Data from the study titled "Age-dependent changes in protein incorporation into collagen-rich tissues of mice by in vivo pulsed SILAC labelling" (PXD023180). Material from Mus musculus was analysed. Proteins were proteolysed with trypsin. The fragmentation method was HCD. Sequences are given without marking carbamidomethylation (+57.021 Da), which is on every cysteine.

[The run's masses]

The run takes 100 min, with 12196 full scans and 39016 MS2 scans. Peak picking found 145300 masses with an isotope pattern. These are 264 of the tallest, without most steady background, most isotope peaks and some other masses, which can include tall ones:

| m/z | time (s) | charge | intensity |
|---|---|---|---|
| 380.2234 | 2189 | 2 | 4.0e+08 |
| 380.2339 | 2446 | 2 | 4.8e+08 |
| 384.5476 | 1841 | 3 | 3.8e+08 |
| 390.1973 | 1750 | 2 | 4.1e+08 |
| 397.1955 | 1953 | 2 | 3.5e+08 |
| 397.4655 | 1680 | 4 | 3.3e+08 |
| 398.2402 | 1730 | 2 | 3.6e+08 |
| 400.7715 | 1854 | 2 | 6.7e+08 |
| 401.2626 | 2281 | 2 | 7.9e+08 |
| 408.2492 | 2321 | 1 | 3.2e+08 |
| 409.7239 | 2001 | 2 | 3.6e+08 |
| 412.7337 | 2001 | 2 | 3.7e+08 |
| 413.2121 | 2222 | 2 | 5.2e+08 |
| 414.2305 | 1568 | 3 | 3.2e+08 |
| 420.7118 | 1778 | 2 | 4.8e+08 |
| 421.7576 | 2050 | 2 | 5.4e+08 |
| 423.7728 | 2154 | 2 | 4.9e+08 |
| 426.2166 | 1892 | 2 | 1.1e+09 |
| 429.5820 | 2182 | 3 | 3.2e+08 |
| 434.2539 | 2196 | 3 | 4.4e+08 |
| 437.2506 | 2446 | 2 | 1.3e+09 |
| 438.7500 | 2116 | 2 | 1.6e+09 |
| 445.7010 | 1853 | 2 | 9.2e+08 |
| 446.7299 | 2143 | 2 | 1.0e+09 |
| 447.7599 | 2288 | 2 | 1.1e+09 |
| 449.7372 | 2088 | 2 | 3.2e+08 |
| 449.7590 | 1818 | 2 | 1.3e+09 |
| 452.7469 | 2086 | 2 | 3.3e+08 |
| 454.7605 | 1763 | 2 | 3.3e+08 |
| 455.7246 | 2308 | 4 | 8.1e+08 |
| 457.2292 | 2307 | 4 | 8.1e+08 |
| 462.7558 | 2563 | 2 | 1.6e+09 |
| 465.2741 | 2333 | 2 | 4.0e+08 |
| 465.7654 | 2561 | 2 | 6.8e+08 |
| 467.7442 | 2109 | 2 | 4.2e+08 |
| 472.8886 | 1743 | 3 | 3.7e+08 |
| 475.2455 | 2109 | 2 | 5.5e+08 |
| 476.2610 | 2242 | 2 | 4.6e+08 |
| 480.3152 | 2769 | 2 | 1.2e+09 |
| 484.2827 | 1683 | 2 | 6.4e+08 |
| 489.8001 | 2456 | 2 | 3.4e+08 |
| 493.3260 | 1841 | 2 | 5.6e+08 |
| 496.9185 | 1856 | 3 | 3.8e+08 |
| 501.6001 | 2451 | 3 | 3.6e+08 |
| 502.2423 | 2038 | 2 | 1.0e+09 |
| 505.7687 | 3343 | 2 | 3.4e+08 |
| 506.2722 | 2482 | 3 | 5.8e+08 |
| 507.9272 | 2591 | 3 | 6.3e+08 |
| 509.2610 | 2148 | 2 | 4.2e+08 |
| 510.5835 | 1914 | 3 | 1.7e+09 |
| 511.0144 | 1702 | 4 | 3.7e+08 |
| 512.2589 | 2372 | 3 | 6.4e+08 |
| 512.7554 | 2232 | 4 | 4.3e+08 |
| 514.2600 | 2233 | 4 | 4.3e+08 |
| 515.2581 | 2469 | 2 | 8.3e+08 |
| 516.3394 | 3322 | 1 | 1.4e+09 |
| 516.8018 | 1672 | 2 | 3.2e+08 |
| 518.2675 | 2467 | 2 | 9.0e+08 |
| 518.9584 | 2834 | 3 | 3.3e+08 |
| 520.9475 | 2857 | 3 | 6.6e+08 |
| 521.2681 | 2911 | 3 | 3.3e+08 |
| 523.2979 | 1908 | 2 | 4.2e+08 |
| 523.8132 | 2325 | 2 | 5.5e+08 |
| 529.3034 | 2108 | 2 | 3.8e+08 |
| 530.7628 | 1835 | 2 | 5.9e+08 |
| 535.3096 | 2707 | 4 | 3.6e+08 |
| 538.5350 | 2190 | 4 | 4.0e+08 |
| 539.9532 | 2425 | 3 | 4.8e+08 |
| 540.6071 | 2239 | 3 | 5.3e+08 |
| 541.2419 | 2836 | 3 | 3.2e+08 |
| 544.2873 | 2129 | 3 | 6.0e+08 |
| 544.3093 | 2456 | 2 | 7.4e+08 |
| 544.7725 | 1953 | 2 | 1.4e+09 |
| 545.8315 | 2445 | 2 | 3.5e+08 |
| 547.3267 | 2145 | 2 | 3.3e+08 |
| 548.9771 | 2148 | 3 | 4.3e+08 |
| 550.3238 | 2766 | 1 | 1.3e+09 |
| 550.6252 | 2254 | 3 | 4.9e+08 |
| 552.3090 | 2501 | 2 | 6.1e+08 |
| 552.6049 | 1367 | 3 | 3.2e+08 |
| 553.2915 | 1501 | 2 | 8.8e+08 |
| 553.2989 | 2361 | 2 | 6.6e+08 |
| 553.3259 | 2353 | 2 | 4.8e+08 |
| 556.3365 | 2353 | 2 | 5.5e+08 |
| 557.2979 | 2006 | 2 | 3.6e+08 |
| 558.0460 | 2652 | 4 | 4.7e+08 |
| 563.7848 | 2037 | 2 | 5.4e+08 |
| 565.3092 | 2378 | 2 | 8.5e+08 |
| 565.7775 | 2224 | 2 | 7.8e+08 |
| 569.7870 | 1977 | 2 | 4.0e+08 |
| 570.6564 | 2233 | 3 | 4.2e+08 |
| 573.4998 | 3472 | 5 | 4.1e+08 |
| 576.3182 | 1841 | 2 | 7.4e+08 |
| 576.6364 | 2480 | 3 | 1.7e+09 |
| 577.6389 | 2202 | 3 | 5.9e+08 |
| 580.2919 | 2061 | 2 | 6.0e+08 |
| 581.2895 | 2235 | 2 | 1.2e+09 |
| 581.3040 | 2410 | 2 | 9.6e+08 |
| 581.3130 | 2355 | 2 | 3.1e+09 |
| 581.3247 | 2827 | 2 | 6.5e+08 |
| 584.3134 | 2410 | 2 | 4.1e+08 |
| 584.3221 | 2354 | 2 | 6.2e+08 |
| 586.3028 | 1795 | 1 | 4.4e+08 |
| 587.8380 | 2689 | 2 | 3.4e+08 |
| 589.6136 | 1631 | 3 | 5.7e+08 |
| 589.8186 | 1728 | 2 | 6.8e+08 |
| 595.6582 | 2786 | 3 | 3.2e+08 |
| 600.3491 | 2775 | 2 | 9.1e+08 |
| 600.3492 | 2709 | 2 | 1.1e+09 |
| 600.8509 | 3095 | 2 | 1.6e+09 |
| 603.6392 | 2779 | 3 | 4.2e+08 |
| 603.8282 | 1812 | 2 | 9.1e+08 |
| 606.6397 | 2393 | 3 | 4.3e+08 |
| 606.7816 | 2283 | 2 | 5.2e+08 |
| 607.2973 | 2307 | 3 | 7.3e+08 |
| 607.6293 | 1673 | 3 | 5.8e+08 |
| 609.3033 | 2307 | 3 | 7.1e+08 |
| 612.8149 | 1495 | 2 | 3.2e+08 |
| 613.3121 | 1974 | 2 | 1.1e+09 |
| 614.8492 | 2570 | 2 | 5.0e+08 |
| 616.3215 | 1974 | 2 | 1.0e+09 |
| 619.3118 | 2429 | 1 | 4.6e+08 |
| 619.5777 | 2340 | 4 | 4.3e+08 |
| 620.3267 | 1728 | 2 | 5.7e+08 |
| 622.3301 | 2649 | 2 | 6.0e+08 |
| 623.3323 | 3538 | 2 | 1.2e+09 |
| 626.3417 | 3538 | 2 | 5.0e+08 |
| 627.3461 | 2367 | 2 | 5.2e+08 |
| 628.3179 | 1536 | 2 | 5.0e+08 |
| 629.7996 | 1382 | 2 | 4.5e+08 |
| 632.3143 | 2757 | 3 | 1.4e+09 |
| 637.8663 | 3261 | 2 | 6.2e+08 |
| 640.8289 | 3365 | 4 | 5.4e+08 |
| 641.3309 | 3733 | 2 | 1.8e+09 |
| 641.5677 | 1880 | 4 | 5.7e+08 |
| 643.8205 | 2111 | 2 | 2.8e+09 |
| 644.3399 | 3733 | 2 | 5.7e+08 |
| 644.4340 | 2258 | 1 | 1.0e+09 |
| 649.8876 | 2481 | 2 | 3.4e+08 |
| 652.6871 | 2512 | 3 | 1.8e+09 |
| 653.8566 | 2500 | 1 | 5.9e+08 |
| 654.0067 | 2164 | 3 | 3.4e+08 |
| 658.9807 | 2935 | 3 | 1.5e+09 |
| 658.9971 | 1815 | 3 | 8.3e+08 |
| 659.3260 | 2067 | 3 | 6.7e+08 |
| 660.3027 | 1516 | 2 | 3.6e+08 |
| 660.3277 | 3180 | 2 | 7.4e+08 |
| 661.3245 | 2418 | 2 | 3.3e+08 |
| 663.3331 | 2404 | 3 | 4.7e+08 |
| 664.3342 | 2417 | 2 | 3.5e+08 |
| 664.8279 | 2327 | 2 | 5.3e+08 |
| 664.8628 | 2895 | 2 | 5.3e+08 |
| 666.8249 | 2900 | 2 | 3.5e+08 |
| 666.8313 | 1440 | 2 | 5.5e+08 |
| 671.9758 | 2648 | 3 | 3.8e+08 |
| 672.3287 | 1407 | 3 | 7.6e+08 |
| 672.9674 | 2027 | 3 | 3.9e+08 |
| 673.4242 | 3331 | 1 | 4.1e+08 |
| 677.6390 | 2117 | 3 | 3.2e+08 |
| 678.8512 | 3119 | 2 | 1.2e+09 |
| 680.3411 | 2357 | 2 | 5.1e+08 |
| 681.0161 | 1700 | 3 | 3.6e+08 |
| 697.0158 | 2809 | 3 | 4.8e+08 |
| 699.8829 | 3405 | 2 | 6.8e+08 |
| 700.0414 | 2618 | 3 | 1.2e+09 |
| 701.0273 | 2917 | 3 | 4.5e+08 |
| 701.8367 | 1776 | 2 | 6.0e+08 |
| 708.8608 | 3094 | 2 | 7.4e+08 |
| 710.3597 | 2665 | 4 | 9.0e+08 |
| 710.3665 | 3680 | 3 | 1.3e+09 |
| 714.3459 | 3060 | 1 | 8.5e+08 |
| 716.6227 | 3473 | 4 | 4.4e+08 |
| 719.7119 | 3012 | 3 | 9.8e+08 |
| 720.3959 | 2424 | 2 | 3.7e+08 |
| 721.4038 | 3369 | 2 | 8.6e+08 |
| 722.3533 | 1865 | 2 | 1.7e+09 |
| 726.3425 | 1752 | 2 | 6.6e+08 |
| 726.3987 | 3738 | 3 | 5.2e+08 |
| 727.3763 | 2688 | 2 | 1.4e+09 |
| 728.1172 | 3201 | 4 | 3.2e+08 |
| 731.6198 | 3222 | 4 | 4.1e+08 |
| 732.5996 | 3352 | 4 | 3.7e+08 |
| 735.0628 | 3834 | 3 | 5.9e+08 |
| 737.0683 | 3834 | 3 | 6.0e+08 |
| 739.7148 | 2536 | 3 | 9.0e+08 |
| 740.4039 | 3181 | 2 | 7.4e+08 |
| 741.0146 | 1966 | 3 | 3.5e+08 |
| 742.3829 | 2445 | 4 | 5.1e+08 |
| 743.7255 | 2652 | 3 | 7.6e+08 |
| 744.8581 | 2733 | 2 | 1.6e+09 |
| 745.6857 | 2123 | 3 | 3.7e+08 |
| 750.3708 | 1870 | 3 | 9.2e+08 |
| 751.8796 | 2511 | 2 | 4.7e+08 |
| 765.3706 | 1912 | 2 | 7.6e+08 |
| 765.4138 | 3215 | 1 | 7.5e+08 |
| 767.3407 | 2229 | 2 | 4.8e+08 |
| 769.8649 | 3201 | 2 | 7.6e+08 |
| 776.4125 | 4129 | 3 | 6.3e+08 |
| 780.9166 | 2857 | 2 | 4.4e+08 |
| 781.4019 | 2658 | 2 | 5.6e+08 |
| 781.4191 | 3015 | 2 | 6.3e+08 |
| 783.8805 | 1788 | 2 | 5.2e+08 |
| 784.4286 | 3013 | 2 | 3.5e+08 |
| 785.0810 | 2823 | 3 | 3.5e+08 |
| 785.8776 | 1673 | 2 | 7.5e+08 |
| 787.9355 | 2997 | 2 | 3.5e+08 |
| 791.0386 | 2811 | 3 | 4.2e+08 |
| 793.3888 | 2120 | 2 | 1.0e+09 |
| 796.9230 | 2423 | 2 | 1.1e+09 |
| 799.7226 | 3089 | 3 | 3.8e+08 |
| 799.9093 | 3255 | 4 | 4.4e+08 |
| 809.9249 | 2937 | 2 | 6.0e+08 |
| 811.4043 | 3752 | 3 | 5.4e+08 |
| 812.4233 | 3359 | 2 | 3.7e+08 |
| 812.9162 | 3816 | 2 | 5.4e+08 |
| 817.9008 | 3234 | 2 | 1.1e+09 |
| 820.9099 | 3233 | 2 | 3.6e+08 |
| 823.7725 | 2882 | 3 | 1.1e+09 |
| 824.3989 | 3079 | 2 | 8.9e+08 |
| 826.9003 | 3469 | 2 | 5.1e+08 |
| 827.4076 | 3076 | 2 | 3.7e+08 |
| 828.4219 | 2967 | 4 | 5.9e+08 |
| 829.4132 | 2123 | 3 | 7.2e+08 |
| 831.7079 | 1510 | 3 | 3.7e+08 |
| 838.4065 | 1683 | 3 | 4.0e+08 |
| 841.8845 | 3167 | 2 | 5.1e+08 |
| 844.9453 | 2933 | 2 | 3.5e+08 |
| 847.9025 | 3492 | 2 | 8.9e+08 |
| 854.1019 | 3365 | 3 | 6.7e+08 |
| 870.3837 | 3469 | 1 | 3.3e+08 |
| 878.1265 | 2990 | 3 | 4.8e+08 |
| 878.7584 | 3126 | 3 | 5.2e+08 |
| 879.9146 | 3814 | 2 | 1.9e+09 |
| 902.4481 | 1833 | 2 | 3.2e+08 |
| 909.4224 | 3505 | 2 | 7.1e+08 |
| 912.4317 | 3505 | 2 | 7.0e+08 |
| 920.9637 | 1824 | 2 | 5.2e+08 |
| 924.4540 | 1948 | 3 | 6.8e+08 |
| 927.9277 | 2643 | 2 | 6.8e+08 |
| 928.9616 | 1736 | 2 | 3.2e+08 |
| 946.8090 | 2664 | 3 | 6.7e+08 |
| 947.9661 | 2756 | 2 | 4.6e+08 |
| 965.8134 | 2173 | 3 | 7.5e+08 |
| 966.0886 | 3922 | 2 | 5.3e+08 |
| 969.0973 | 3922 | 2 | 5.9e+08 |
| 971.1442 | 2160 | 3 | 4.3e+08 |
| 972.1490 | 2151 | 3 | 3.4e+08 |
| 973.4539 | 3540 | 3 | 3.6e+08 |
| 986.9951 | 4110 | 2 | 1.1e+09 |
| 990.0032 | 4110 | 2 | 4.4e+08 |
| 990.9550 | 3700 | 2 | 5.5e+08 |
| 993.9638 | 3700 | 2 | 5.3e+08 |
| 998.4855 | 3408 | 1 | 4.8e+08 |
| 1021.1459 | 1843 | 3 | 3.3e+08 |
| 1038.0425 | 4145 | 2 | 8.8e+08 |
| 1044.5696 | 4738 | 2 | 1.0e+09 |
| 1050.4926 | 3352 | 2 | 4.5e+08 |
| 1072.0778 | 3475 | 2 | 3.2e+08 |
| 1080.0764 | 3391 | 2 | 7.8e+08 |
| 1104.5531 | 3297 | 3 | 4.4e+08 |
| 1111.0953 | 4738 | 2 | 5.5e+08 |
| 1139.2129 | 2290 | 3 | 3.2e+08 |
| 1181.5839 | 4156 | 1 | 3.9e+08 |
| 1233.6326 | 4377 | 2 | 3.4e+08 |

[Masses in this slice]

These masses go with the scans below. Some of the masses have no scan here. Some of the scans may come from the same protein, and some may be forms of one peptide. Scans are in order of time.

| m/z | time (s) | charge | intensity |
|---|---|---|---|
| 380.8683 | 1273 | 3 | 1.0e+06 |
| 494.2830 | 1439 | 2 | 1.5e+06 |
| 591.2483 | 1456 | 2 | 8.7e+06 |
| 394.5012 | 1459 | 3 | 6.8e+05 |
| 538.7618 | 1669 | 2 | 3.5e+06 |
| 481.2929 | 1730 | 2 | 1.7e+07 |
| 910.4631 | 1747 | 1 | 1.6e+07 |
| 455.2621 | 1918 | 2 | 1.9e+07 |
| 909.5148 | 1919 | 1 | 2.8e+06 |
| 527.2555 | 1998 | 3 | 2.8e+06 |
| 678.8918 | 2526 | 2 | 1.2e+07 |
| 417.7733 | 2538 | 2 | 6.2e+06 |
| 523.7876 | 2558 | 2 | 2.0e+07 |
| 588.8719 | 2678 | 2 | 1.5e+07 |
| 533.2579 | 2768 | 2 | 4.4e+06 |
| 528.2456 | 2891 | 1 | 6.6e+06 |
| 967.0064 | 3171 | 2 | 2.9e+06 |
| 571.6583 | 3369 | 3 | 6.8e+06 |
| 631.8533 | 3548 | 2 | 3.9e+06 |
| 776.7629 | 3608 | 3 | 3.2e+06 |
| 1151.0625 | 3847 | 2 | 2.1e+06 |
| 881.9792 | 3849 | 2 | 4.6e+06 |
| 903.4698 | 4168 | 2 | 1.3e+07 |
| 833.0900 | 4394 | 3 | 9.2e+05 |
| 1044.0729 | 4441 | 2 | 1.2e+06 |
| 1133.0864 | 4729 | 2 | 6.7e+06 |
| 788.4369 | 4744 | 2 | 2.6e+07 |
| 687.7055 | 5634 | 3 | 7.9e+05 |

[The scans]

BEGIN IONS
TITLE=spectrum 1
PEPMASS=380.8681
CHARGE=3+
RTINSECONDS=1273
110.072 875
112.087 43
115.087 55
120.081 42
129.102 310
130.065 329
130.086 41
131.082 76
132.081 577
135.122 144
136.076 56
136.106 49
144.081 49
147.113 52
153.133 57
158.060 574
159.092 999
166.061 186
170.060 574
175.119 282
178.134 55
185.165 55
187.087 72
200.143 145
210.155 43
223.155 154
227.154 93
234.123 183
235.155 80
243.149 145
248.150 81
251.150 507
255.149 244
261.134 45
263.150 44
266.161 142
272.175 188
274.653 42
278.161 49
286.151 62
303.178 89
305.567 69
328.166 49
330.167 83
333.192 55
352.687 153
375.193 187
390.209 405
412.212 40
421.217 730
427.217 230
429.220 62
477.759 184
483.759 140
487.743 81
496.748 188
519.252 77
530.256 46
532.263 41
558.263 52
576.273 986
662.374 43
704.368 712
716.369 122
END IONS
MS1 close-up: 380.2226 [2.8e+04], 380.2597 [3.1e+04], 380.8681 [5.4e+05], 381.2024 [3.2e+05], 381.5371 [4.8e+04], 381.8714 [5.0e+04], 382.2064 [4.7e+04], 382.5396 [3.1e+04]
Possible identities:
1. WLHKGESQR (prob. 99%)
Assigned peaks: imm W (159.092); y(5) (576.273); imm H (110.072); y(7)++ (421.217); y(6) (704.368); int. LH (251.150); y(3) (390.209); y(1) (175.119); a(2) (272.175); p-NH3+++ (375.193); y(8)++ (477.759); int. LH-CO (223.155); y(6)++ (352.687); int. HK (266.161); y(2) (303.178); y(4) (519.252); y(2)-NH3 (286.151); y(5)-H2O (558.263); imm R-NH3 (112.087); b(4)-NH3++ (274.653); y(7)-H2O++ (412.212)

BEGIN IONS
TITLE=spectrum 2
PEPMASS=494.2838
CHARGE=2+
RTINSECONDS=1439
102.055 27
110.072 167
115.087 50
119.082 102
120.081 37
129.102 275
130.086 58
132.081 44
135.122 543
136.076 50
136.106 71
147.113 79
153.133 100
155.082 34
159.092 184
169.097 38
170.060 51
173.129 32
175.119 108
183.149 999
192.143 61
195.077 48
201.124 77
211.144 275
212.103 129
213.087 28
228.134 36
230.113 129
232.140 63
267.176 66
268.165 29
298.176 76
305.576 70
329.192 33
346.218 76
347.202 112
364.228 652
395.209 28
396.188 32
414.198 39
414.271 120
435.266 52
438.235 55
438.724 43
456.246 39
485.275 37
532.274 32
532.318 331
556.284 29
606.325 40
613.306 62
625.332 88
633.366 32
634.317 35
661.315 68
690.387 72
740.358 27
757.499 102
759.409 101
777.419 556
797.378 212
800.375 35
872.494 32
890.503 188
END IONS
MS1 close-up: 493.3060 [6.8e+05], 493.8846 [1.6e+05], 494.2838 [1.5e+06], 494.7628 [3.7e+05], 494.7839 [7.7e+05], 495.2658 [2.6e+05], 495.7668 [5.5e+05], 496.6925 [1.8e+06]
Possible identities:
1. PLSGTPAPNK[Label:13C(6)] (prob. 99%)
Assigned peaks: a(2) (183.149); y(3) (364.228); y(8) (777.419); y(1)-H2O (135.122); y(5) (532.318); b(2) (211.144); y(9) (890.503); int. PN (212.103); y(3)-NH3 (347.202); y(8)-H2O (759.409); y(1) (153.133); int. LS (201.124); y(3)-H2O (346.218); b(3) (298.176); y(7) (690.387); y(1)-NH3 (136.106); y(2) (267.176); b(5)-H2O (438.235); y(4) (435.266); b(7)-H2O (606.325); b(5) (456.246); int. PA (169.097); p-H2O++ (485.275); y(6) (633.366); y(9)-H2O (872.494); int. LS-CO (173.129)

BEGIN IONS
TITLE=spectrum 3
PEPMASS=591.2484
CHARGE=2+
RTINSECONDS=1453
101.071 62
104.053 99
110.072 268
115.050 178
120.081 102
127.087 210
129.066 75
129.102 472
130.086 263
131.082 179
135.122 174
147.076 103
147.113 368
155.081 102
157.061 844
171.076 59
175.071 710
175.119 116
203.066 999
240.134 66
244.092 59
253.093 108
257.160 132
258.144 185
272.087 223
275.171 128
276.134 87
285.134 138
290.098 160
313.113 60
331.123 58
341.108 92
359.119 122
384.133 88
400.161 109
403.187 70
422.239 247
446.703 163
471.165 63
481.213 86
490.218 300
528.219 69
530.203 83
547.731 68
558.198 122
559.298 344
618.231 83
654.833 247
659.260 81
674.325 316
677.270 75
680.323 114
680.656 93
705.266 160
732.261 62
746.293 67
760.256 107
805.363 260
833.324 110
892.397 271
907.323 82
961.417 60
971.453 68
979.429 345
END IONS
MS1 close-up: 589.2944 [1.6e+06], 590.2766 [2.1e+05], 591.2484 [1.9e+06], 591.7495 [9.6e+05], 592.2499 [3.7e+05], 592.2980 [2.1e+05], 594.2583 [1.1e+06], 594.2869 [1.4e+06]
Possible identities:
1. SDSSMDHFQK (prob. 99%)
Assigned peaks: b(2) (203.066); a(2) (175.071); y(1)-H2O (129.102); y(1) (147.113); y(8) (979.429); y(4) (559.298); y(5) (674.325); y(8)++ (490.218); y(7) (892.397); imm H (110.072); y(1)-NH3 (130.086); y(6) (805.363); y(3) (422.239); b(3)-H2O (272.087); y(2)-NH3 (258.144); y(7)++ (446.703); b(3) (290.098); int. HF (285.134); y(2)-H2O (257.160); y(2) (275.171); b(4)-H2O (359.119); int. DHF (400.161); int. DH (253.093); b(7) (760.256); imm F (120.081); imm M (104.053); int. MDH (384.133); int. FQ (276.134); y(8)-H2O++ (481.213); b(8) (907.323); y(6)++ (403.187); int. DHFQ (528.219); y(9)++ (547.731); int. SMDH (471.165); imm Q (101.071); a(7) (732.261); y(8)-H2O (961.417)

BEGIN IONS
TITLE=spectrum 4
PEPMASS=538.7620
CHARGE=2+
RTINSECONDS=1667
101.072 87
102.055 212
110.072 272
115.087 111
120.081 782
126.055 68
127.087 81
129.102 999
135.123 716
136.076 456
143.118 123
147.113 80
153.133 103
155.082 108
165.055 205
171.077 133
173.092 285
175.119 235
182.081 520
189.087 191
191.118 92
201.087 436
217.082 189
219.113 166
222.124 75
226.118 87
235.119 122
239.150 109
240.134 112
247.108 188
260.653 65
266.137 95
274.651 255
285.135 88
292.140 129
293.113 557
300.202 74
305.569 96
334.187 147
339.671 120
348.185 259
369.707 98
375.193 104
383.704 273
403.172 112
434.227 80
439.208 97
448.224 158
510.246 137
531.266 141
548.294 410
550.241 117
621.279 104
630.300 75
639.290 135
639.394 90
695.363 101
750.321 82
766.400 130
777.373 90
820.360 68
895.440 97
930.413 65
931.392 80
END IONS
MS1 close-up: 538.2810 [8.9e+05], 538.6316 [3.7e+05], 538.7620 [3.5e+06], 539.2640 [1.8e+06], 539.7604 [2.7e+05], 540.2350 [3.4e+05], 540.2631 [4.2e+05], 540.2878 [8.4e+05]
Possible identities:
1. KQGPHFAEY (prob. 98%)
Assigned peaks: imm F (120.081); y(2)-H2O (293.113); y(1) (182.081); imm Y (136.076); int. AE (201.087); b(5) (548.294); int. AE-CO (173.092); b(7)++ (383.704); imm H (110.072); b(6)++ (348.185); b(5)++ (274.651); imm E (102.055); int. FA (219.113); b(8)++ (448.224); b(5)-NH3 (531.266); b(7) (766.400); int. GPH (292.140); int. PH (235.119); b(6)-NH3++ (339.671); b(2)-NH3 (240.134); b(2)-H2O (239.150); int. GP (155.082); b(7)-NH3++ (375.193); b(6) (695.363); int. GPHF (439.208); b(8) (895.440); b(5)-NH3++ (266.137); int. FA-CO (191.118); int. HF (285.135); imm Q (101.072); int. GP-CO (127.087); y(8)-NH3 (931.392); y(7) (820.360); y(8)-H2O (930.413)

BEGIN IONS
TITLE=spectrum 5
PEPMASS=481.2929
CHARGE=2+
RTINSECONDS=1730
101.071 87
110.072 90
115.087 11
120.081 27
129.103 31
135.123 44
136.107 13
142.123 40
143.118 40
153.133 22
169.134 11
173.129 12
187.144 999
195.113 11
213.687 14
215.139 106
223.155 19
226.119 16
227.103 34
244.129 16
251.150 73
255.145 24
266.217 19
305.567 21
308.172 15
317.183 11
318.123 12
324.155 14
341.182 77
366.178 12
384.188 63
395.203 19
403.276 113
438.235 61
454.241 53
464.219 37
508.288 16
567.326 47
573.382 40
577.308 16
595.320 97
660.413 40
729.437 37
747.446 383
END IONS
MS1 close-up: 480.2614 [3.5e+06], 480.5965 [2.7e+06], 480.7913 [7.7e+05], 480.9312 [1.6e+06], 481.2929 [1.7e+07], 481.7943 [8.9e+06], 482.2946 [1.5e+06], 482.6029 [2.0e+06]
Possible identities:
1. TISSGIHLK[Label:13C(6)] (prob. 99%)
Assigned peaks: a(2) (187.144); y(7) (747.446); y(3) (403.276); b(2) (215.139); imm H (110.072); int. IH (251.150); y(1)-H2O (135.123); y(6) (660.413); y(5) (573.382); y(7)-H2O (729.437); y(1) (153.133); int. SGIH (395.203); y(2) (266.217); int. IH-CO (223.155); int. GIH (308.172); y(1)-NH3 (136.107)

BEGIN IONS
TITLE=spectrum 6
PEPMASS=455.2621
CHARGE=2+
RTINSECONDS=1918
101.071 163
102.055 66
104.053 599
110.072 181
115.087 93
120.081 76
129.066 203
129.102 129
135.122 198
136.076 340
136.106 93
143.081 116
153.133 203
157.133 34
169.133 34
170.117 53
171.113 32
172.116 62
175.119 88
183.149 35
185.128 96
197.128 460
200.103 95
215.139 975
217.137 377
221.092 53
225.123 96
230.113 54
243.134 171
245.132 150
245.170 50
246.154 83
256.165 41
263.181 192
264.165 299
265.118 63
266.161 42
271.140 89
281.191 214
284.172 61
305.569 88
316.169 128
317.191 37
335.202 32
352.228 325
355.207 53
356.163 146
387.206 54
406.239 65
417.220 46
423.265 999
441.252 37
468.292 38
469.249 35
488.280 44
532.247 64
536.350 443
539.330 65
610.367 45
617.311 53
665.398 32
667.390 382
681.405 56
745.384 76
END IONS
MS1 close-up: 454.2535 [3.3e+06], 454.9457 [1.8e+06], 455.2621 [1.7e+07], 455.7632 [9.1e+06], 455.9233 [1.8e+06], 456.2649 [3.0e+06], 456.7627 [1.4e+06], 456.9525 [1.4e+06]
Possible identities:
1. EIMIAAQK[Label:13C(6)] (prob. 99%)
Assigned peaks: y(4) (423.265); a(2) (215.139); imm M (104.053); y(5) (536.350); y(6) (667.390); int. IM-CO (217.137); y(3) (352.228); y(2)-NH3 (264.165); y(2) (281.191); y(1) (153.133); y(1)-H2O (135.122); y(2)-H2O (263.181); b(2) (243.134); imm Q (101.071); int. IM (245.132); b(3)-H2O (356.163); int. MIA (316.169); int. AA (143.081); int. IA (185.128); b(2)-H2O (225.123); int. AQ (200.103); int. AA-CO (115.087); y(1)-NH3 (136.106); int. AAQ (271.140); a(1) (102.055); y(4)-NH3 (406.239); int. MIAA (387.206); int. IAA (256.165); b(4)-H2O (469.249); int. IA-CO (157.133); y(3)-NH3 (335.202)

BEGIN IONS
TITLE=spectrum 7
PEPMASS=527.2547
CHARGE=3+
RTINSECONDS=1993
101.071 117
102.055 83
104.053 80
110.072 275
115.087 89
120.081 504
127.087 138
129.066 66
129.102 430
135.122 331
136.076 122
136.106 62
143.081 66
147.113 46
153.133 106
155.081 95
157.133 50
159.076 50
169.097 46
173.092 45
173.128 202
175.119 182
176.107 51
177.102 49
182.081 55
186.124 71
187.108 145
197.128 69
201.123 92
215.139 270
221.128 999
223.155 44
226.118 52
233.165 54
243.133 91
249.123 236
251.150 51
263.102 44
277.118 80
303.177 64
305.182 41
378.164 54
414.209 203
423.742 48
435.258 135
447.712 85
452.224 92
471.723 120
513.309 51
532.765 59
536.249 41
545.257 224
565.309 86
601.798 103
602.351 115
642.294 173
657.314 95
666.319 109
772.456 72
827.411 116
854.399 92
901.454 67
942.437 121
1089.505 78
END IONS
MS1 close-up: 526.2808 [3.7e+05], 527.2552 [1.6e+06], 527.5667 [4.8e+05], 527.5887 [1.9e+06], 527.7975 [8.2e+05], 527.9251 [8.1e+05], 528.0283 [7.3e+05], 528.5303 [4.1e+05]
Possible identities:
1. TFEIFDGKDSHQR (prob. 99%)
Assigned peaks: a(2) (221.128); imm F (120.081); imm H (110.072); int. EI-CO (215.139); b(2) (249.123); y(9)++ (545.257); y(7)++ (414.209); y(1) (175.119); y(5) (642.294); y(8) (942.437); y(8)++ (471.723); imm Q (101.071); y(7) (827.411); y(11)++ (666.319); y(10)++ (601.798); y(11)-H2O++ (657.314); int. EI (243.133); imm E (102.055); int. FE (277.118); y(9) (1089.505); int. GK (186.124); y(2) (303.177); b(3) (378.164); int. FD (263.102); y(9)-H2O++ (536.249)

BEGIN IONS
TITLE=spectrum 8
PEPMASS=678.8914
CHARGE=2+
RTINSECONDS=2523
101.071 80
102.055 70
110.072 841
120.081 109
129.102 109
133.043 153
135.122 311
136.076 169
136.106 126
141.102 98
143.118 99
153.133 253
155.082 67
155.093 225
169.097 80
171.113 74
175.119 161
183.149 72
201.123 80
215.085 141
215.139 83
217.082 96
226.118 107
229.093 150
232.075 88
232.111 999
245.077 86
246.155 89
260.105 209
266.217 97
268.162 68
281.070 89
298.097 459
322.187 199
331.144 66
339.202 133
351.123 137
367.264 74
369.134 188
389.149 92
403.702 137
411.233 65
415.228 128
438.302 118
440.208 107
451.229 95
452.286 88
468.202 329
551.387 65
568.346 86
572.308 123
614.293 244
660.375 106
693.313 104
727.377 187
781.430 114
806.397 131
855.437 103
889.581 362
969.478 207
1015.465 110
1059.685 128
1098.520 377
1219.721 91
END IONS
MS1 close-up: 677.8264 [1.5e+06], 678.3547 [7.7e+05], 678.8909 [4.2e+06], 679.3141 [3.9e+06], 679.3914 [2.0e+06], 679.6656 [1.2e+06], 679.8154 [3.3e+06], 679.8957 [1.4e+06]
Possible identities:
1. HCAVPQLIATLK[Label:13C(6)] (prob. 99%)
Assigned peaks: imm H (110.072); b(2) (298.097); y(8) (889.581); b(4) (468.202); y(1)-H2O (135.122); y(1) (153.133); b(3) (369.134); imm C(cam) (133.043); b(3)-H2O (351.123); b(7)++ (403.702); int. PQL (339.202); b(7) (806.397); y(10) (1059.685); y(1)-NH3 (136.106); y(4) (438.302); a(4) (440.208); b(6) (693.313); y(2) (266.217); y(11) (1219.721); int. PQLI (452.286); imm Q (101.071); y(3) (367.264); int. CAV (331.144); y(5) (551.387)

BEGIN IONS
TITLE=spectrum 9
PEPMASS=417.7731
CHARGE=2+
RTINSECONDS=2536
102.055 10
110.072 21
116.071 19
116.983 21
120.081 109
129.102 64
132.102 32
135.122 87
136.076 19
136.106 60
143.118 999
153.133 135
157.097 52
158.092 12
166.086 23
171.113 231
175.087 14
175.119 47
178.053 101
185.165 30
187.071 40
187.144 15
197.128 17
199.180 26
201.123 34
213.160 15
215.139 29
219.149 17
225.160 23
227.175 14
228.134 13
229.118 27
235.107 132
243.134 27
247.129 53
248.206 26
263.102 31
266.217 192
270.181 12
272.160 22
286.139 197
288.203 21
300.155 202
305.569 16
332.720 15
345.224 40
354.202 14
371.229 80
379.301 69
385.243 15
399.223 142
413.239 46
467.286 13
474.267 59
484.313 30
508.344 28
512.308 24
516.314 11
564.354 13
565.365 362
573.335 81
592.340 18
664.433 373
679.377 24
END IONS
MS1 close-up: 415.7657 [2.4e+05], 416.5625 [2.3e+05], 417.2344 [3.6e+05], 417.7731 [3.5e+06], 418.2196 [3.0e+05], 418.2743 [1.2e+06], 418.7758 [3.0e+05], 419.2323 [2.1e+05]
Possible identities:
1. GLVGEIIK[Label:13C(6)] (prob. 99%)
Assigned peaks: a(2) (143.118); y(6) (664.433); y(5) (565.365); b(2) (171.113); int. GEI (300.155); int. VGE (286.139); y(2) (266.217); int. LVGE (399.223); y(1) (153.133); y(1)-H2O (135.122); y(3) (379.301); int. VG-CO (129.102); y(1)-NH3 (136.106); int. VG (157.097); int. GEII (413.239); int. GE (187.071); int. LV-CO (185.165); int. EI-CO (215.139); y(4) (508.344); int. EI (243.134); y(2)-H2O (248.206); int. II-CO (199.180); y(6)++ (332.720); int. LV (213.160); int. II (227.175); b(3) (270.181); imm E (102.055)

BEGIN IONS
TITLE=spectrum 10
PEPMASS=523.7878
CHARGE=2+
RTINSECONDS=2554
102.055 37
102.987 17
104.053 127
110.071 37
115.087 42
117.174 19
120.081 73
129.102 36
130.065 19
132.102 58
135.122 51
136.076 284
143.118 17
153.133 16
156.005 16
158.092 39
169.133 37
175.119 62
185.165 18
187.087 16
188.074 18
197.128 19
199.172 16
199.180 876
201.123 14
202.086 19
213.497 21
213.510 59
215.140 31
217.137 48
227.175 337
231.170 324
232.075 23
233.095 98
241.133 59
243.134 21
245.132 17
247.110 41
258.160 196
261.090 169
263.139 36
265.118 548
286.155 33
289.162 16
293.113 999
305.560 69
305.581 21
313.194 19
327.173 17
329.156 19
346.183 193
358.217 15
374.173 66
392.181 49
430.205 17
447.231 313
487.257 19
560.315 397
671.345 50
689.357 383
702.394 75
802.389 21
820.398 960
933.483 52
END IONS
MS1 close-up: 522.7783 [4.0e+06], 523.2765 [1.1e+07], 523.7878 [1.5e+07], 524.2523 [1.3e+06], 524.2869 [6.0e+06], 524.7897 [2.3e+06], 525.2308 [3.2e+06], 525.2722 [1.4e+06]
Possible identities:
1. LIMELTGGGR (prob. 99%)
Assigned peaks: y(8) (820.398); a(2) (199.180); y(6) (560.315); y(7) (689.357); b(2) (227.175); y(5) (447.231); y(4) (346.183); int. ME (261.090); imm M (104.053); int. ME-CO (233.095); int. IME (374.173); y(1) (175.119); y(9) (933.483); y(7)-H2O (671.345); int. IM-CO (217.137); y(1)-NH3 (158.092); imm E (102.055); int. LT (215.140); y(8)-H2O (802.389); int. EL (243.134); int. LT-H2O (197.128); b(4) (487.257); y(4)-NH3 (329.156); int. IM (245.132); y(5)-NH3 (430.205); y(3) (289.162); b(3) (358.217)

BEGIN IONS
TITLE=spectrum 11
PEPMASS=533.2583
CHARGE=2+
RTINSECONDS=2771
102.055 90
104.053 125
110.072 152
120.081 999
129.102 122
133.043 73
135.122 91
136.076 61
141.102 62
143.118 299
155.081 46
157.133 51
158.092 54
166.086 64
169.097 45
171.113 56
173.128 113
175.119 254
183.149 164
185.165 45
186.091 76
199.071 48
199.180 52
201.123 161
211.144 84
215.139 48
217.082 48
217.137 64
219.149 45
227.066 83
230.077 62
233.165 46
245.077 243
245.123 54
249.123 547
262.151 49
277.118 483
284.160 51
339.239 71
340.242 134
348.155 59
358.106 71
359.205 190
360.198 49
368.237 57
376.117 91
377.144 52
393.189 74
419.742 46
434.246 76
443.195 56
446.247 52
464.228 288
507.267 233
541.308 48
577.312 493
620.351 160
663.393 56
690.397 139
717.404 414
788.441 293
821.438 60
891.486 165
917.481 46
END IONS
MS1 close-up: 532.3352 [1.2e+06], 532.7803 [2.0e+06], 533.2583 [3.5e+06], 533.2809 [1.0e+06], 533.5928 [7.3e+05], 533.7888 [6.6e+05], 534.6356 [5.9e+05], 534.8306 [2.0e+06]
Possible identities:
1. EDMILAMSR (prob. 99%)
Assigned peaks: y(5) (577.312); y(4) (464.228); y(1) (175.119); b(2) (245.077); y(6) (690.397); imm M (104.053); b(3) (376.117); a(1) (102.055); b(2)-H2O (227.066); y(3) (393.189); b(3)-H2O (358.106); y(7) (821.438); y(2)-NH3 (245.123); y(1)-NH3 (158.092); y(2) (262.151); a(2) (217.082)

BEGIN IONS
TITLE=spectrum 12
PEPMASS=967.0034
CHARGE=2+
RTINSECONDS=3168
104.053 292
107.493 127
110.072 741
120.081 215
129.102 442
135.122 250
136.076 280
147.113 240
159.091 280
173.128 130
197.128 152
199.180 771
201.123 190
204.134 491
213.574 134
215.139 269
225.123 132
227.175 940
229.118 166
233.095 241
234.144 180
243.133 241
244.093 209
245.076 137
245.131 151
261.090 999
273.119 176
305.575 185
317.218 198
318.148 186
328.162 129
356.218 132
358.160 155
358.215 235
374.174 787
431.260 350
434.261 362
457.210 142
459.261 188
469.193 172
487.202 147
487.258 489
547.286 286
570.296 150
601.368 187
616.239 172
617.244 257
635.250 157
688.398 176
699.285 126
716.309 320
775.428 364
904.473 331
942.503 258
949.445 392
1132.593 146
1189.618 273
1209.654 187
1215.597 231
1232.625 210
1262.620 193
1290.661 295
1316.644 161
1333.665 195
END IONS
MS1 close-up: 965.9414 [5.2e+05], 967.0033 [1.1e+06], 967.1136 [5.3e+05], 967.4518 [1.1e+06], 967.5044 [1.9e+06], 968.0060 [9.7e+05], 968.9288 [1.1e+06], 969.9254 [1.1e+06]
Against scan 10, this peptide measures about 886.43 Da heavier. The peaks in common include scan 10's b(2), b(3) and b(4). Shifted by that mass: that scan's y(4) to 1232.625 (y(13) here), y(5) to 1333.665 (y(14) here).
Possible identities:
1. LIMELTGGGR[Deamidated]ESSGLNLGK (prob. 90%)
Assigned peaks: b(2) (227.175); int. IME (374.174); a(2) (199.180); y(2) (204.134); b(4) (487.258); y(1)-H2O (129.102); y(8) (775.428); y(4) (431.260); y(9) (904.473); imm M (104.053); y(1) (147.113); b(3) (358.215); y(13)-NH3 (1215.597); y(13) (1232.625); y(3) (317.218); y(14) (1333.665); a(4) (459.261); y(6) (601.368); int. TGGG (273.119); y(7) (688.398); y(14)-NH3 (1316.644)

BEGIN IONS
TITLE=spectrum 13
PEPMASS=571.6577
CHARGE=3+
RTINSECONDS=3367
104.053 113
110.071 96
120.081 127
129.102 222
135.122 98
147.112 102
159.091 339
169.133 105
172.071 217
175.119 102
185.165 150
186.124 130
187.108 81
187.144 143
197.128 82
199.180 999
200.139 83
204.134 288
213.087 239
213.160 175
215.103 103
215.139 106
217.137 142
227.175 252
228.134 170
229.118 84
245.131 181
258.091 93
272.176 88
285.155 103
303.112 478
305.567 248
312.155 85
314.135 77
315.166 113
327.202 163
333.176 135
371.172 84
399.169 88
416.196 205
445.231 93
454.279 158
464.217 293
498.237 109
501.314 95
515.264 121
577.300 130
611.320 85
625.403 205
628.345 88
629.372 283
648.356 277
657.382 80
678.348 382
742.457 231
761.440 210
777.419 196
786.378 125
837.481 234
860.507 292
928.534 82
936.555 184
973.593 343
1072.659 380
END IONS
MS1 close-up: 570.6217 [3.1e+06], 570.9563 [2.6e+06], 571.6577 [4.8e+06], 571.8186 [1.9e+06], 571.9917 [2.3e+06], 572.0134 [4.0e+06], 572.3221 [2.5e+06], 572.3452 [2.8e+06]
Possible identities:
1. GKVIGGLPDVVTIMEGK (prob. 99%)
Assigned peaks: y(6) (678.348); y(4) (464.217); y(2) (204.134); b(9) (837.481); y(1)-H2O (129.102); b(7) (625.403); y(7) (777.419); b(10) (936.555); int. IGG (228.134); int. VIGG (327.202); y(3) (333.176); b(2) (186.124); y(5) (577.300); imm M (104.053); y(3)-H2O (315.166); y(1) (147.112); int. PDV (312.155); y(2)-NH3 (187.108)
Further peaks fit a co-eluting peptide: LLGNMIVIVLGHHLGK [z=3] - b(2) (227.175); y(4) (454.279); y(6) (648.356); y(7) (761.440); y(8) (860.507); y(9) (973.593); y(10) (1072.659)

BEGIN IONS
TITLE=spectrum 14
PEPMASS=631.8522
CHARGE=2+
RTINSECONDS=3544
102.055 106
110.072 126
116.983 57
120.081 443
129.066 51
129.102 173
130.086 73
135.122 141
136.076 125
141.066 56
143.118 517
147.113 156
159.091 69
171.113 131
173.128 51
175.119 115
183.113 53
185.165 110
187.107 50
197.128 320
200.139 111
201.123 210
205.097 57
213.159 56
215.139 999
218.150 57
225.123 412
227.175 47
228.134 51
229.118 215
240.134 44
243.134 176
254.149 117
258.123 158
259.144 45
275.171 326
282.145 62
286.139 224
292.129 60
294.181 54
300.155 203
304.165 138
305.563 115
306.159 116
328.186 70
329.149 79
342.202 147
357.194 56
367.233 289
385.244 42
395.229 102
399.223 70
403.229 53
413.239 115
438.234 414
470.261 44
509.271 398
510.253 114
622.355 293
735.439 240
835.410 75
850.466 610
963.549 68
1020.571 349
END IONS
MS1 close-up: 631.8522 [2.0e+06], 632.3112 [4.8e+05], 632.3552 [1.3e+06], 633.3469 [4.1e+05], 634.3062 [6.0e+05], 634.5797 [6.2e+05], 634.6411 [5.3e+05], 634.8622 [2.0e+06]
Possible identities:
1. ELGIDLLAYGAK (prob. 99%)
Assigned peaks: a(2) (215.139); y(8) (850.466); int. LG-CO (143.118); y(4) (438.234); b(2)-H2O (225.123); y(5) (509.271); y(10) (1020.571); y(3) (275.171); y(6) (622.355); y(7) (735.439); int. GID (286.139); int. ID (229.118); y(2)-NH3 (201.123); b(3) (300.155); b(2) (243.134); y(1)-H2O (129.102); y(1) (147.113); int. IDL (342.202); int. LG (171.113); imm Y (136.076); b(4) (413.239); b(5)-H2O (510.253); y(2)-H2O (200.139); a(1) (102.055); b(4)-H2O (395.229); y(1)-NH3 (130.086); int. LGID (399.223); y(9) (963.549); b(3)-H2O (282.145); int. AYG (292.129); y(2) (218.150); int. GA (129.066); int. LL (227.175); a(4) (385.244)

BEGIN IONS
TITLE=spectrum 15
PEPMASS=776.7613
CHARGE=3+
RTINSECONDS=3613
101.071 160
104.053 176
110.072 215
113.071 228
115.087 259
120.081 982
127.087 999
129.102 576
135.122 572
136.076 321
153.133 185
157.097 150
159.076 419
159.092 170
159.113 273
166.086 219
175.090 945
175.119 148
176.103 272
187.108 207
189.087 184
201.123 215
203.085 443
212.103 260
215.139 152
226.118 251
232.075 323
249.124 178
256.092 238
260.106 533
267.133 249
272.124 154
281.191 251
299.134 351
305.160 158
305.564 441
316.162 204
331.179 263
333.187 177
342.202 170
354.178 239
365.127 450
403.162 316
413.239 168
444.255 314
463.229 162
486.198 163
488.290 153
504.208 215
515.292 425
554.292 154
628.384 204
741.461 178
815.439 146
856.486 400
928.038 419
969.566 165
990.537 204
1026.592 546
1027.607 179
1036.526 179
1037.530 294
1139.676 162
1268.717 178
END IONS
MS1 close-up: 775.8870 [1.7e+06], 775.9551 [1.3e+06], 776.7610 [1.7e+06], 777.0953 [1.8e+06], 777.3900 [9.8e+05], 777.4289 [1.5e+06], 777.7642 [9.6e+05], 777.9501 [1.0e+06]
Possible identities:
1. AMGVDPQQK[Label:13C(6)]VELGIDLLAYGAK[Label:13C(6)] (prob. 99%)
Assigned peaks: a(2) (175.090); y(1)-H2O (135.122); y(10) (1026.592); b(3) (260.106); b(2) (203.085); y(5) (515.292); y(17)++ (928.038); y(8) (856.486); imm Y (136.076); int. MGVD (403.162); y(4) (444.255); y(3) (281.191); int. PQQ (354.178); y(1) (153.133); y(7) (741.461); y(12) (1268.717); imm M (104.053); int. VEL (342.202); int. ELGI (413.239); y(9) (969.566); y(11) (1139.676); imm Q (101.071); int. GVD (272.124); int. PQQK[Label:13C(6)] (488.290)

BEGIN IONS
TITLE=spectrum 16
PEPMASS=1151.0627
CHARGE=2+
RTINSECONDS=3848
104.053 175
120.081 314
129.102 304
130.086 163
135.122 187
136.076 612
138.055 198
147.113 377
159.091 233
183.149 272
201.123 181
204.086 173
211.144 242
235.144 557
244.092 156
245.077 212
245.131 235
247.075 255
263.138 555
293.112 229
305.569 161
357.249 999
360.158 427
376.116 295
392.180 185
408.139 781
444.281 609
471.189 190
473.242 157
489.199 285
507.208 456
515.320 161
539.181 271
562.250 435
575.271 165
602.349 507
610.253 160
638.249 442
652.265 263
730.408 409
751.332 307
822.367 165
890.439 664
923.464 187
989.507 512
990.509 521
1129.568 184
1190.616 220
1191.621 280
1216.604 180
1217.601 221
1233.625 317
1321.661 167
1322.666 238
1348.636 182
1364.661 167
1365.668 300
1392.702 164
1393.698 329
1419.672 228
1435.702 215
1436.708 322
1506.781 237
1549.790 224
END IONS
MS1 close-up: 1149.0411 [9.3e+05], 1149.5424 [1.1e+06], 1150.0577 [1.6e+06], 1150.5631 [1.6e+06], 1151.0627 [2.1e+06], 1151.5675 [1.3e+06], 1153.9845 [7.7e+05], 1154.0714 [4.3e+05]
Possible identities:
1. VYEDMILAMSRVCGASASPLK as its M+3 isotope (prob. 90%)
Assigned peaks: y(3) (357.249); int. YED (408.139); y(9) (890.439); imm Y (136.076); y(4) (444.281); a(2) (235.144); b(2) (263.138); y(10) iso1 (990.509); y(10) (989.507); y(6) (602.349); b(4) (507.208); b(5) (638.249); int. DMI (360.158); y(8) (730.408); y(1) (147.113); b(6) (751.332); y(1)-H2O (129.102); int. EDM (376.116); b(4)-H2O (489.199); int. PL-CO (183.149); int. YEDM (539.181); int. DM (247.075); int. PL (211.144); b(2)-H2O (245.131); int. YE (293.112); int. ED (245.077); b(3) (392.180); imm M (104.053); y(1)-NH3 (130.086); y(5) (515.320); a(5) (610.253); int. DMIL (473.242)

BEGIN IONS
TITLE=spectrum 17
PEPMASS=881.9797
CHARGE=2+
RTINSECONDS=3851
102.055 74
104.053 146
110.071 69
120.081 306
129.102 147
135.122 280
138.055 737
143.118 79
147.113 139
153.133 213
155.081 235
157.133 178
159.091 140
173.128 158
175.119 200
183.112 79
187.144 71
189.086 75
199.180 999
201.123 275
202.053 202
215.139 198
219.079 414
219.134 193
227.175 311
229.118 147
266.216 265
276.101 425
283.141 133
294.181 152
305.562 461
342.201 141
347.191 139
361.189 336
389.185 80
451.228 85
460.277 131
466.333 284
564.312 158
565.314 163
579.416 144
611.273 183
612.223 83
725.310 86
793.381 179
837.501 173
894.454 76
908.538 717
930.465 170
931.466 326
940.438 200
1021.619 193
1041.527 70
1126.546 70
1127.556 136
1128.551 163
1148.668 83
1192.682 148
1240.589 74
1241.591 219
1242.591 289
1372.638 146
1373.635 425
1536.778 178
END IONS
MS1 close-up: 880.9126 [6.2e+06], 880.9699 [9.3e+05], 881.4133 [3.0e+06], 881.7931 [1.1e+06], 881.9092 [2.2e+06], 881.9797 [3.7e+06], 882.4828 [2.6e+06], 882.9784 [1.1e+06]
Possible identities:
1. LLDDNGNIAEELSILK[Label:13C(6)] (prob. 99%)
Assigned peaks: a(2) (199.180); y(8) (908.538); b(2) (227.175); y(4) (466.333); y(1)-H2O (135.122); y(2) (266.216); y(1) (153.133); y(9) (1021.619); b(6)-NH3 (611.273); y(14) (1536.778); y(7) (837.501); y(11) (1192.682); y(5) (579.416); b(3) (342.201); b(7)-NH3 (725.310); imm E (102.055)

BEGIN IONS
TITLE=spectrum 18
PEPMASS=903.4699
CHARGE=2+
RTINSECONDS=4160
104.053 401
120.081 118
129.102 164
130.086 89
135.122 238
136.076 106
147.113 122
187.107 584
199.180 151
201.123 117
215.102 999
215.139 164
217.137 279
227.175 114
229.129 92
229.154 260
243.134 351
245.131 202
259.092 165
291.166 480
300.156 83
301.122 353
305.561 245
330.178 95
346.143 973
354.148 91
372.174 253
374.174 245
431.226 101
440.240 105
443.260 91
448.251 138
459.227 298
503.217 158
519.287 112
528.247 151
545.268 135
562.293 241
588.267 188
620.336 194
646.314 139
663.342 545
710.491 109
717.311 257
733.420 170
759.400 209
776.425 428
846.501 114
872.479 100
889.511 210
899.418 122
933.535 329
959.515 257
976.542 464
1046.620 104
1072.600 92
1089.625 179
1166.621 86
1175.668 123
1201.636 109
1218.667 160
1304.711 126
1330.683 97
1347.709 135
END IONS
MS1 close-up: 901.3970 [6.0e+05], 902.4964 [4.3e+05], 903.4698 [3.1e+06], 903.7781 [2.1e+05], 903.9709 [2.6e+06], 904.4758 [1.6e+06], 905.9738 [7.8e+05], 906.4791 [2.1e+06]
Possible identities:
1. DVMLEELSLLTNR[Deamidated]GSK (prob. 90%)
Assigned peaks: b(2) (215.102); b(3) (346.143); a(2) (187.107); y(6) (663.342); y(3) (291.166); y(9) (976.542); y(7) (776.425); imm M (104.053); int. LE (243.134); b(4) (459.227); int. ML-CO (217.137); b(6) (717.311); y(9)-NH3 (959.515); int. LEE (372.174); int. MLE (374.174); y(5) (562.293); y(8) (889.511); y(7)-NH3 (759.400); int. ML (245.131); b(5) (588.267); y(10) (1089.625); int. EE (259.092); y(1)-H2O (129.102); int. LT (215.139); y(11) (1218.667); int. MLEE (503.217); int. LL-CO (199.180); y(6)-NH3 (646.314); y(4) (448.251); y(12) (1347.709); y(5)-NH3 (545.268); b(8)-H2O (899.418); y(1) (147.113); int. LS (201.123); int. LL (227.175); y(11)-NH3 (1201.636); y(4)-NH3 (431.226); y(8)-NH3 (872.479); y(12)-NH3 (1330.683); y(10)-NH3 (1072.600); y(1)-NH3 (130.086)

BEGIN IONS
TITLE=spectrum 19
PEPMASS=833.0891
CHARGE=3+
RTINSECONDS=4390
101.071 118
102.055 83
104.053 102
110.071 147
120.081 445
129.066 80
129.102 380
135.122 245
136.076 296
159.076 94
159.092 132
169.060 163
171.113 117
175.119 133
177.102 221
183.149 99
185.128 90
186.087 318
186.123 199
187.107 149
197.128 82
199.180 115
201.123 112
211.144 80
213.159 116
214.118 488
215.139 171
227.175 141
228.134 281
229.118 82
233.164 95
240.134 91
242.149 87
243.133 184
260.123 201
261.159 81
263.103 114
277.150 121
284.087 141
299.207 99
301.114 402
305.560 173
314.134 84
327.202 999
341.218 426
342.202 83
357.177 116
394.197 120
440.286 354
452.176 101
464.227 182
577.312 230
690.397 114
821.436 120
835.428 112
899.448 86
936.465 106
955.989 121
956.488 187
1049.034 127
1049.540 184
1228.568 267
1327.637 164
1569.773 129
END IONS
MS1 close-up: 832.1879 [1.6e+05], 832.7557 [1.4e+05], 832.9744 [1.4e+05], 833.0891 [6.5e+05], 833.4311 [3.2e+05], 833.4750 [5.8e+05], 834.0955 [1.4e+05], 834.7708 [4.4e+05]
Possible identities:
1. GQDVSVLEVGGKVYEDMILAMSR as its M+1 isotope (prob. 99%)
Assigned peaks: int. VGG (214.118); b(3) (301.114); b(2) (186.087); imm Y (136.076); y(10) (1228.568); y(5) (577.312); y(17)++ iso1 (956.488); y(19)++ iso1 (1049.540); y(4) (464.227); y(11) (1327.637); b(2)-NH3 (169.060); b(3)-NH3 (284.087); y(1) (175.119); y(14) (1569.773); y(19)++ (1049.034); y(17)++ (955.989); y(7) (821.436); imm Q (101.071); y(6) (690.397); y(8) (936.465); imm M (104.053); y(16)++ (899.448); int. VLE (342.202); imm E (102.055)

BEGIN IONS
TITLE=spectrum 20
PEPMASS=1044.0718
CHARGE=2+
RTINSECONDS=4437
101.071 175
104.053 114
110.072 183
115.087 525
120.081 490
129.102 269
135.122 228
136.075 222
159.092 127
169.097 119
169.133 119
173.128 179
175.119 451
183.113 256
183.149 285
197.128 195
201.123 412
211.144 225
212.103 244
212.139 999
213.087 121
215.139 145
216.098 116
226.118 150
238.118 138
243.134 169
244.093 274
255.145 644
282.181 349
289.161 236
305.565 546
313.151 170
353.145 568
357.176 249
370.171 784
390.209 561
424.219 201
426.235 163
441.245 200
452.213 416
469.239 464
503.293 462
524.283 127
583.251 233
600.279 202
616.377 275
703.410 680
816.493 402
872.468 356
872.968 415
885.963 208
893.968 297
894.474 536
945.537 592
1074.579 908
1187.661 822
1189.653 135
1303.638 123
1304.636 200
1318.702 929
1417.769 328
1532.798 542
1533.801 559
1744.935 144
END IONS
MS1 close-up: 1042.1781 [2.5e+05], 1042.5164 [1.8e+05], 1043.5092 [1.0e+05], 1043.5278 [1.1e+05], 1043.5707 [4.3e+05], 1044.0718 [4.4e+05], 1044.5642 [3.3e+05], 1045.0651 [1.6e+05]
Possible identities:
1. ISVPRDVMLEELSLLTNR as its M+2 isotope (prob. 99%)
Assigned peaks: y(11) (1318.702); y(9) (1074.579); y(10) (1187.661); y(6) (703.410); y(8) (945.537); y(3) (390.209); y(13) iso1 (1533.801); y(13) (1532.798); y(4) (503.293); y(1) (175.119); b(2) (201.123); y(7) (816.493); b(3)-H2O (282.181); y(12) (1417.769); y(5) (616.377); b(2)-H2O (183.113); y(2) (289.161); a(2) (173.128); imm M (104.053)

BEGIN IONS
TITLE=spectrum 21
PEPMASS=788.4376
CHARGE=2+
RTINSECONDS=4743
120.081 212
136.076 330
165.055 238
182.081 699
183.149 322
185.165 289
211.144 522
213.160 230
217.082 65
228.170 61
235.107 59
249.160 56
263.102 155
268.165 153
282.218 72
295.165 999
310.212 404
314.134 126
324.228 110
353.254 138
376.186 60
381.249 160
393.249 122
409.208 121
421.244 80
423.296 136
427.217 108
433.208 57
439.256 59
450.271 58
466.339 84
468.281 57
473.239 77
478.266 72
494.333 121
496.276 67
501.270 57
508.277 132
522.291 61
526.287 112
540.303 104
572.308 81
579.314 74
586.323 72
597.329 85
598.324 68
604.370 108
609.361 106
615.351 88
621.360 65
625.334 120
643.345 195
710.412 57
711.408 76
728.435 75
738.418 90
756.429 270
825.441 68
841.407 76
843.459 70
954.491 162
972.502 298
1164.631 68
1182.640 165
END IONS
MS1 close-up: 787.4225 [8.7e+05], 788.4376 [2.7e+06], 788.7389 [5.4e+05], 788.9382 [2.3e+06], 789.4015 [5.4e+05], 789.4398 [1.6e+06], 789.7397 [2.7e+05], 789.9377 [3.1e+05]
Possible identities:
1. FDLGPLLSEPLVLY (prob. 99%)
Assigned peaks: y(2) (295.165); y(1) (182.081); int. PL (211.144); int. PLV (310.212); imm Y (136.076); int. PL-CO (183.149); b(9) (972.502); int. LV-CO (185.165); b(7) (756.429); int. LV (213.160); imm F (120.081); b(6) (643.345); b(11) (1182.640); b(9)-H2O (954.491); int. LGPL (381.249); b(2) (263.102); int. LGP (268.165); int. PLVL (423.296); int. SEP (314.134); b(6)-H2O (625.334); int. PLL (324.228); y(5) (604.370); int. LSEP (427.217); int. PLLSE (540.303); b(7)-H2O (738.418); a(6) (615.351); a(7) (728.435); b(8) (843.459); b(11)-H2O (1164.631); int. SE (217.082); b(3) (376.186); int. EPLV (439.256); a(2) (235.107); b(4) (433.208)

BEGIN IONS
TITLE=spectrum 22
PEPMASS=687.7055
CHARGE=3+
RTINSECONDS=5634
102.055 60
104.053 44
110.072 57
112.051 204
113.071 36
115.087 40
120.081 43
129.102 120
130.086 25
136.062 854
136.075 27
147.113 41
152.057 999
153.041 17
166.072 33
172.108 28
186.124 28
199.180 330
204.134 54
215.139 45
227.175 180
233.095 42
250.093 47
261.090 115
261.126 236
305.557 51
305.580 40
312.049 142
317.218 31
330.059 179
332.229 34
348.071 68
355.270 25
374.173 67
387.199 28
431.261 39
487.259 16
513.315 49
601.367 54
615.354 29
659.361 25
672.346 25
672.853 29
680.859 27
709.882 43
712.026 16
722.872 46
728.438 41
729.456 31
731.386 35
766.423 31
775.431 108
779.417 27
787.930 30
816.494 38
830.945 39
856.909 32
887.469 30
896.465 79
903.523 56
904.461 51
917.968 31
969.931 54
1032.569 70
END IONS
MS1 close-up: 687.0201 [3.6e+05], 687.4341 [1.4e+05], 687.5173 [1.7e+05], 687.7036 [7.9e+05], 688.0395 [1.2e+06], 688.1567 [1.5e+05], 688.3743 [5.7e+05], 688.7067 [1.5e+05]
Relative to scan 12, the neutral mass is about 128.10 Da heavier. Shared peaks include that scan's b(2), b(4) and y(1). Shifted by that mass: that scan's y(2) to 332.229 (y(3) here), y(6) to 729.456 (y(7) here), y(7) to 816.494 (y(8) here), y(8) to 903.523 (y(9) here), y(9) to 1032.569 (y(10) here).
Possible identities:
1. LIMELTGGGR[Deamidated]ESSGLNLGKK (prob. 85%)
2. anything else (prob. 15%)
Assigned peaks: a(2) (199.180); b(2) (227.175); y(1)-H2O (129.102); y(10) (1032.569); imm E (102.055); y(9) (903.523); y(15)-NH3++ (722.872); imm M (104.053); y(1) (147.113); y(8) (816.494); y(15)++ (731.386); y(3) (332.229); y(18)++ (917.968); y(7) (729.456); y(16)++ (787.930); y(14)-NH3++ iso1 (672.853); y(14)++ (680.859); y(16)-NH3++ (779.417); y(14)-NH3++ (672.346); y(1)-NH3 (130.086); b(4) (487.259)

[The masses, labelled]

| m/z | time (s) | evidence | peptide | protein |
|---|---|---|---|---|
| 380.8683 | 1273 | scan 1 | WLHKGESQR | Cox5b |
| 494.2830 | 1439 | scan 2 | PLSGTPAPNK[Label:13C(6)] | Myoz1 |
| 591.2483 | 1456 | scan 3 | SDSSMDHFQK | Myoz1 |
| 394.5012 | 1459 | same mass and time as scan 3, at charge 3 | SDSSMDHFQK | Myoz1 |
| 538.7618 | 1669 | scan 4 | KQGPHFAEY | Myom2 |
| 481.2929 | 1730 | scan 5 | TISSGIHLK[Label:13C(6)] | Pf4 |
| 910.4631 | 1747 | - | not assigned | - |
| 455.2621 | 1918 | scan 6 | EIMIAAQK[Label:13C(6)] | Cox5b |
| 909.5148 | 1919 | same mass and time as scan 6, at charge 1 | EIMIAAQK[Label:13C(6)] | Cox5b |
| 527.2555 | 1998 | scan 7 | TFEIFDGKDSHQR | Myom2 |
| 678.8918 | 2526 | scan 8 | HCAVPQLIATLK[Label:13C(6)] | Pf4 |
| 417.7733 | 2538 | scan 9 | GLVGEIIK[Label:13C(6)] | Nme1 (or a close relative) |
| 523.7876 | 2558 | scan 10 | LIMELTGGGR | Myoz1 |
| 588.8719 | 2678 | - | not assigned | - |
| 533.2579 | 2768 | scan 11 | EDMILAMSR | Myom2 |
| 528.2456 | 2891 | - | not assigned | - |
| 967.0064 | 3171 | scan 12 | LIMELTGGGR[Deamidated]ESSGLNLGK | Myoz1 |
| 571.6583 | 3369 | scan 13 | GKVIGGLPDVVTIMEGK | Myom2 |
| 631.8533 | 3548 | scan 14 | ELGIDLLAYGAK | Myoz1 |
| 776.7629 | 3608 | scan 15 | AMGVDPQQK[Label:13C(6)]VELGIDLLAYGAK[Label:13C(6)] | Myoz1 |
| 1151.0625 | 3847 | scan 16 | VYEDMILAMSRVCGASASPLK as its M+3 isotope | Myom2 |
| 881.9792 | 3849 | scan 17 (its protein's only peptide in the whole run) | LLDDNGNIAEELSILK[Label:13C(6)] | Selenof (rests on one peptide) |
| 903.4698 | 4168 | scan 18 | DVMLEELSLLTNR[Deamidated]GSK | Myoz1 |
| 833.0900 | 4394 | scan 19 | GQDVSVLEVGGKVYEDMILAMSR as its M+1 isotope | Myom2 |
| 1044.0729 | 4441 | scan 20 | ISVPRDVMLEELSLLTNR as its M+2 isotope | Myoz1 |
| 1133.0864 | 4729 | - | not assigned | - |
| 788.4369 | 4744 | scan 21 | FDLGPLLSEPLVLY | Myoz1 |
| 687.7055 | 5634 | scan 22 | LIMELTGGGR[Deamidated]ESSGLNLGKK | Myoz1 |

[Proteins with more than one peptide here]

- Scans 1 and 6: 2 peptides of Cytochrome c oxidase subunit 5B, mitochondrial (Cox5b, P19536). These scans cover residues 49-56 and 103-111 of its 128 residues.
- Scans 2, 3, 10, 12, 14, 15, 18, 20, 21 and 22: 10 peptides of Myozenin-1 (Myoz1, Q9JK37). These scans cover residues 2-11, 18-58, 80-89, 188-209 and 242-255 of its 296 residues.
- Scans 4, 7, 11, 13, 16 and 19: 6 peptides of Myomesin 2 (Myom2, Q14BI5). These scans cover residues 1127-1135, 1207-1239, 1302-1314 and 1344-1360 of its 1463 residues.
- Scans 5 and 8: 2 peptides of Platelet factor 4 (Pf4, Q9Z126). These scans cover residues 49-57 and 70-81 of its 105 residues.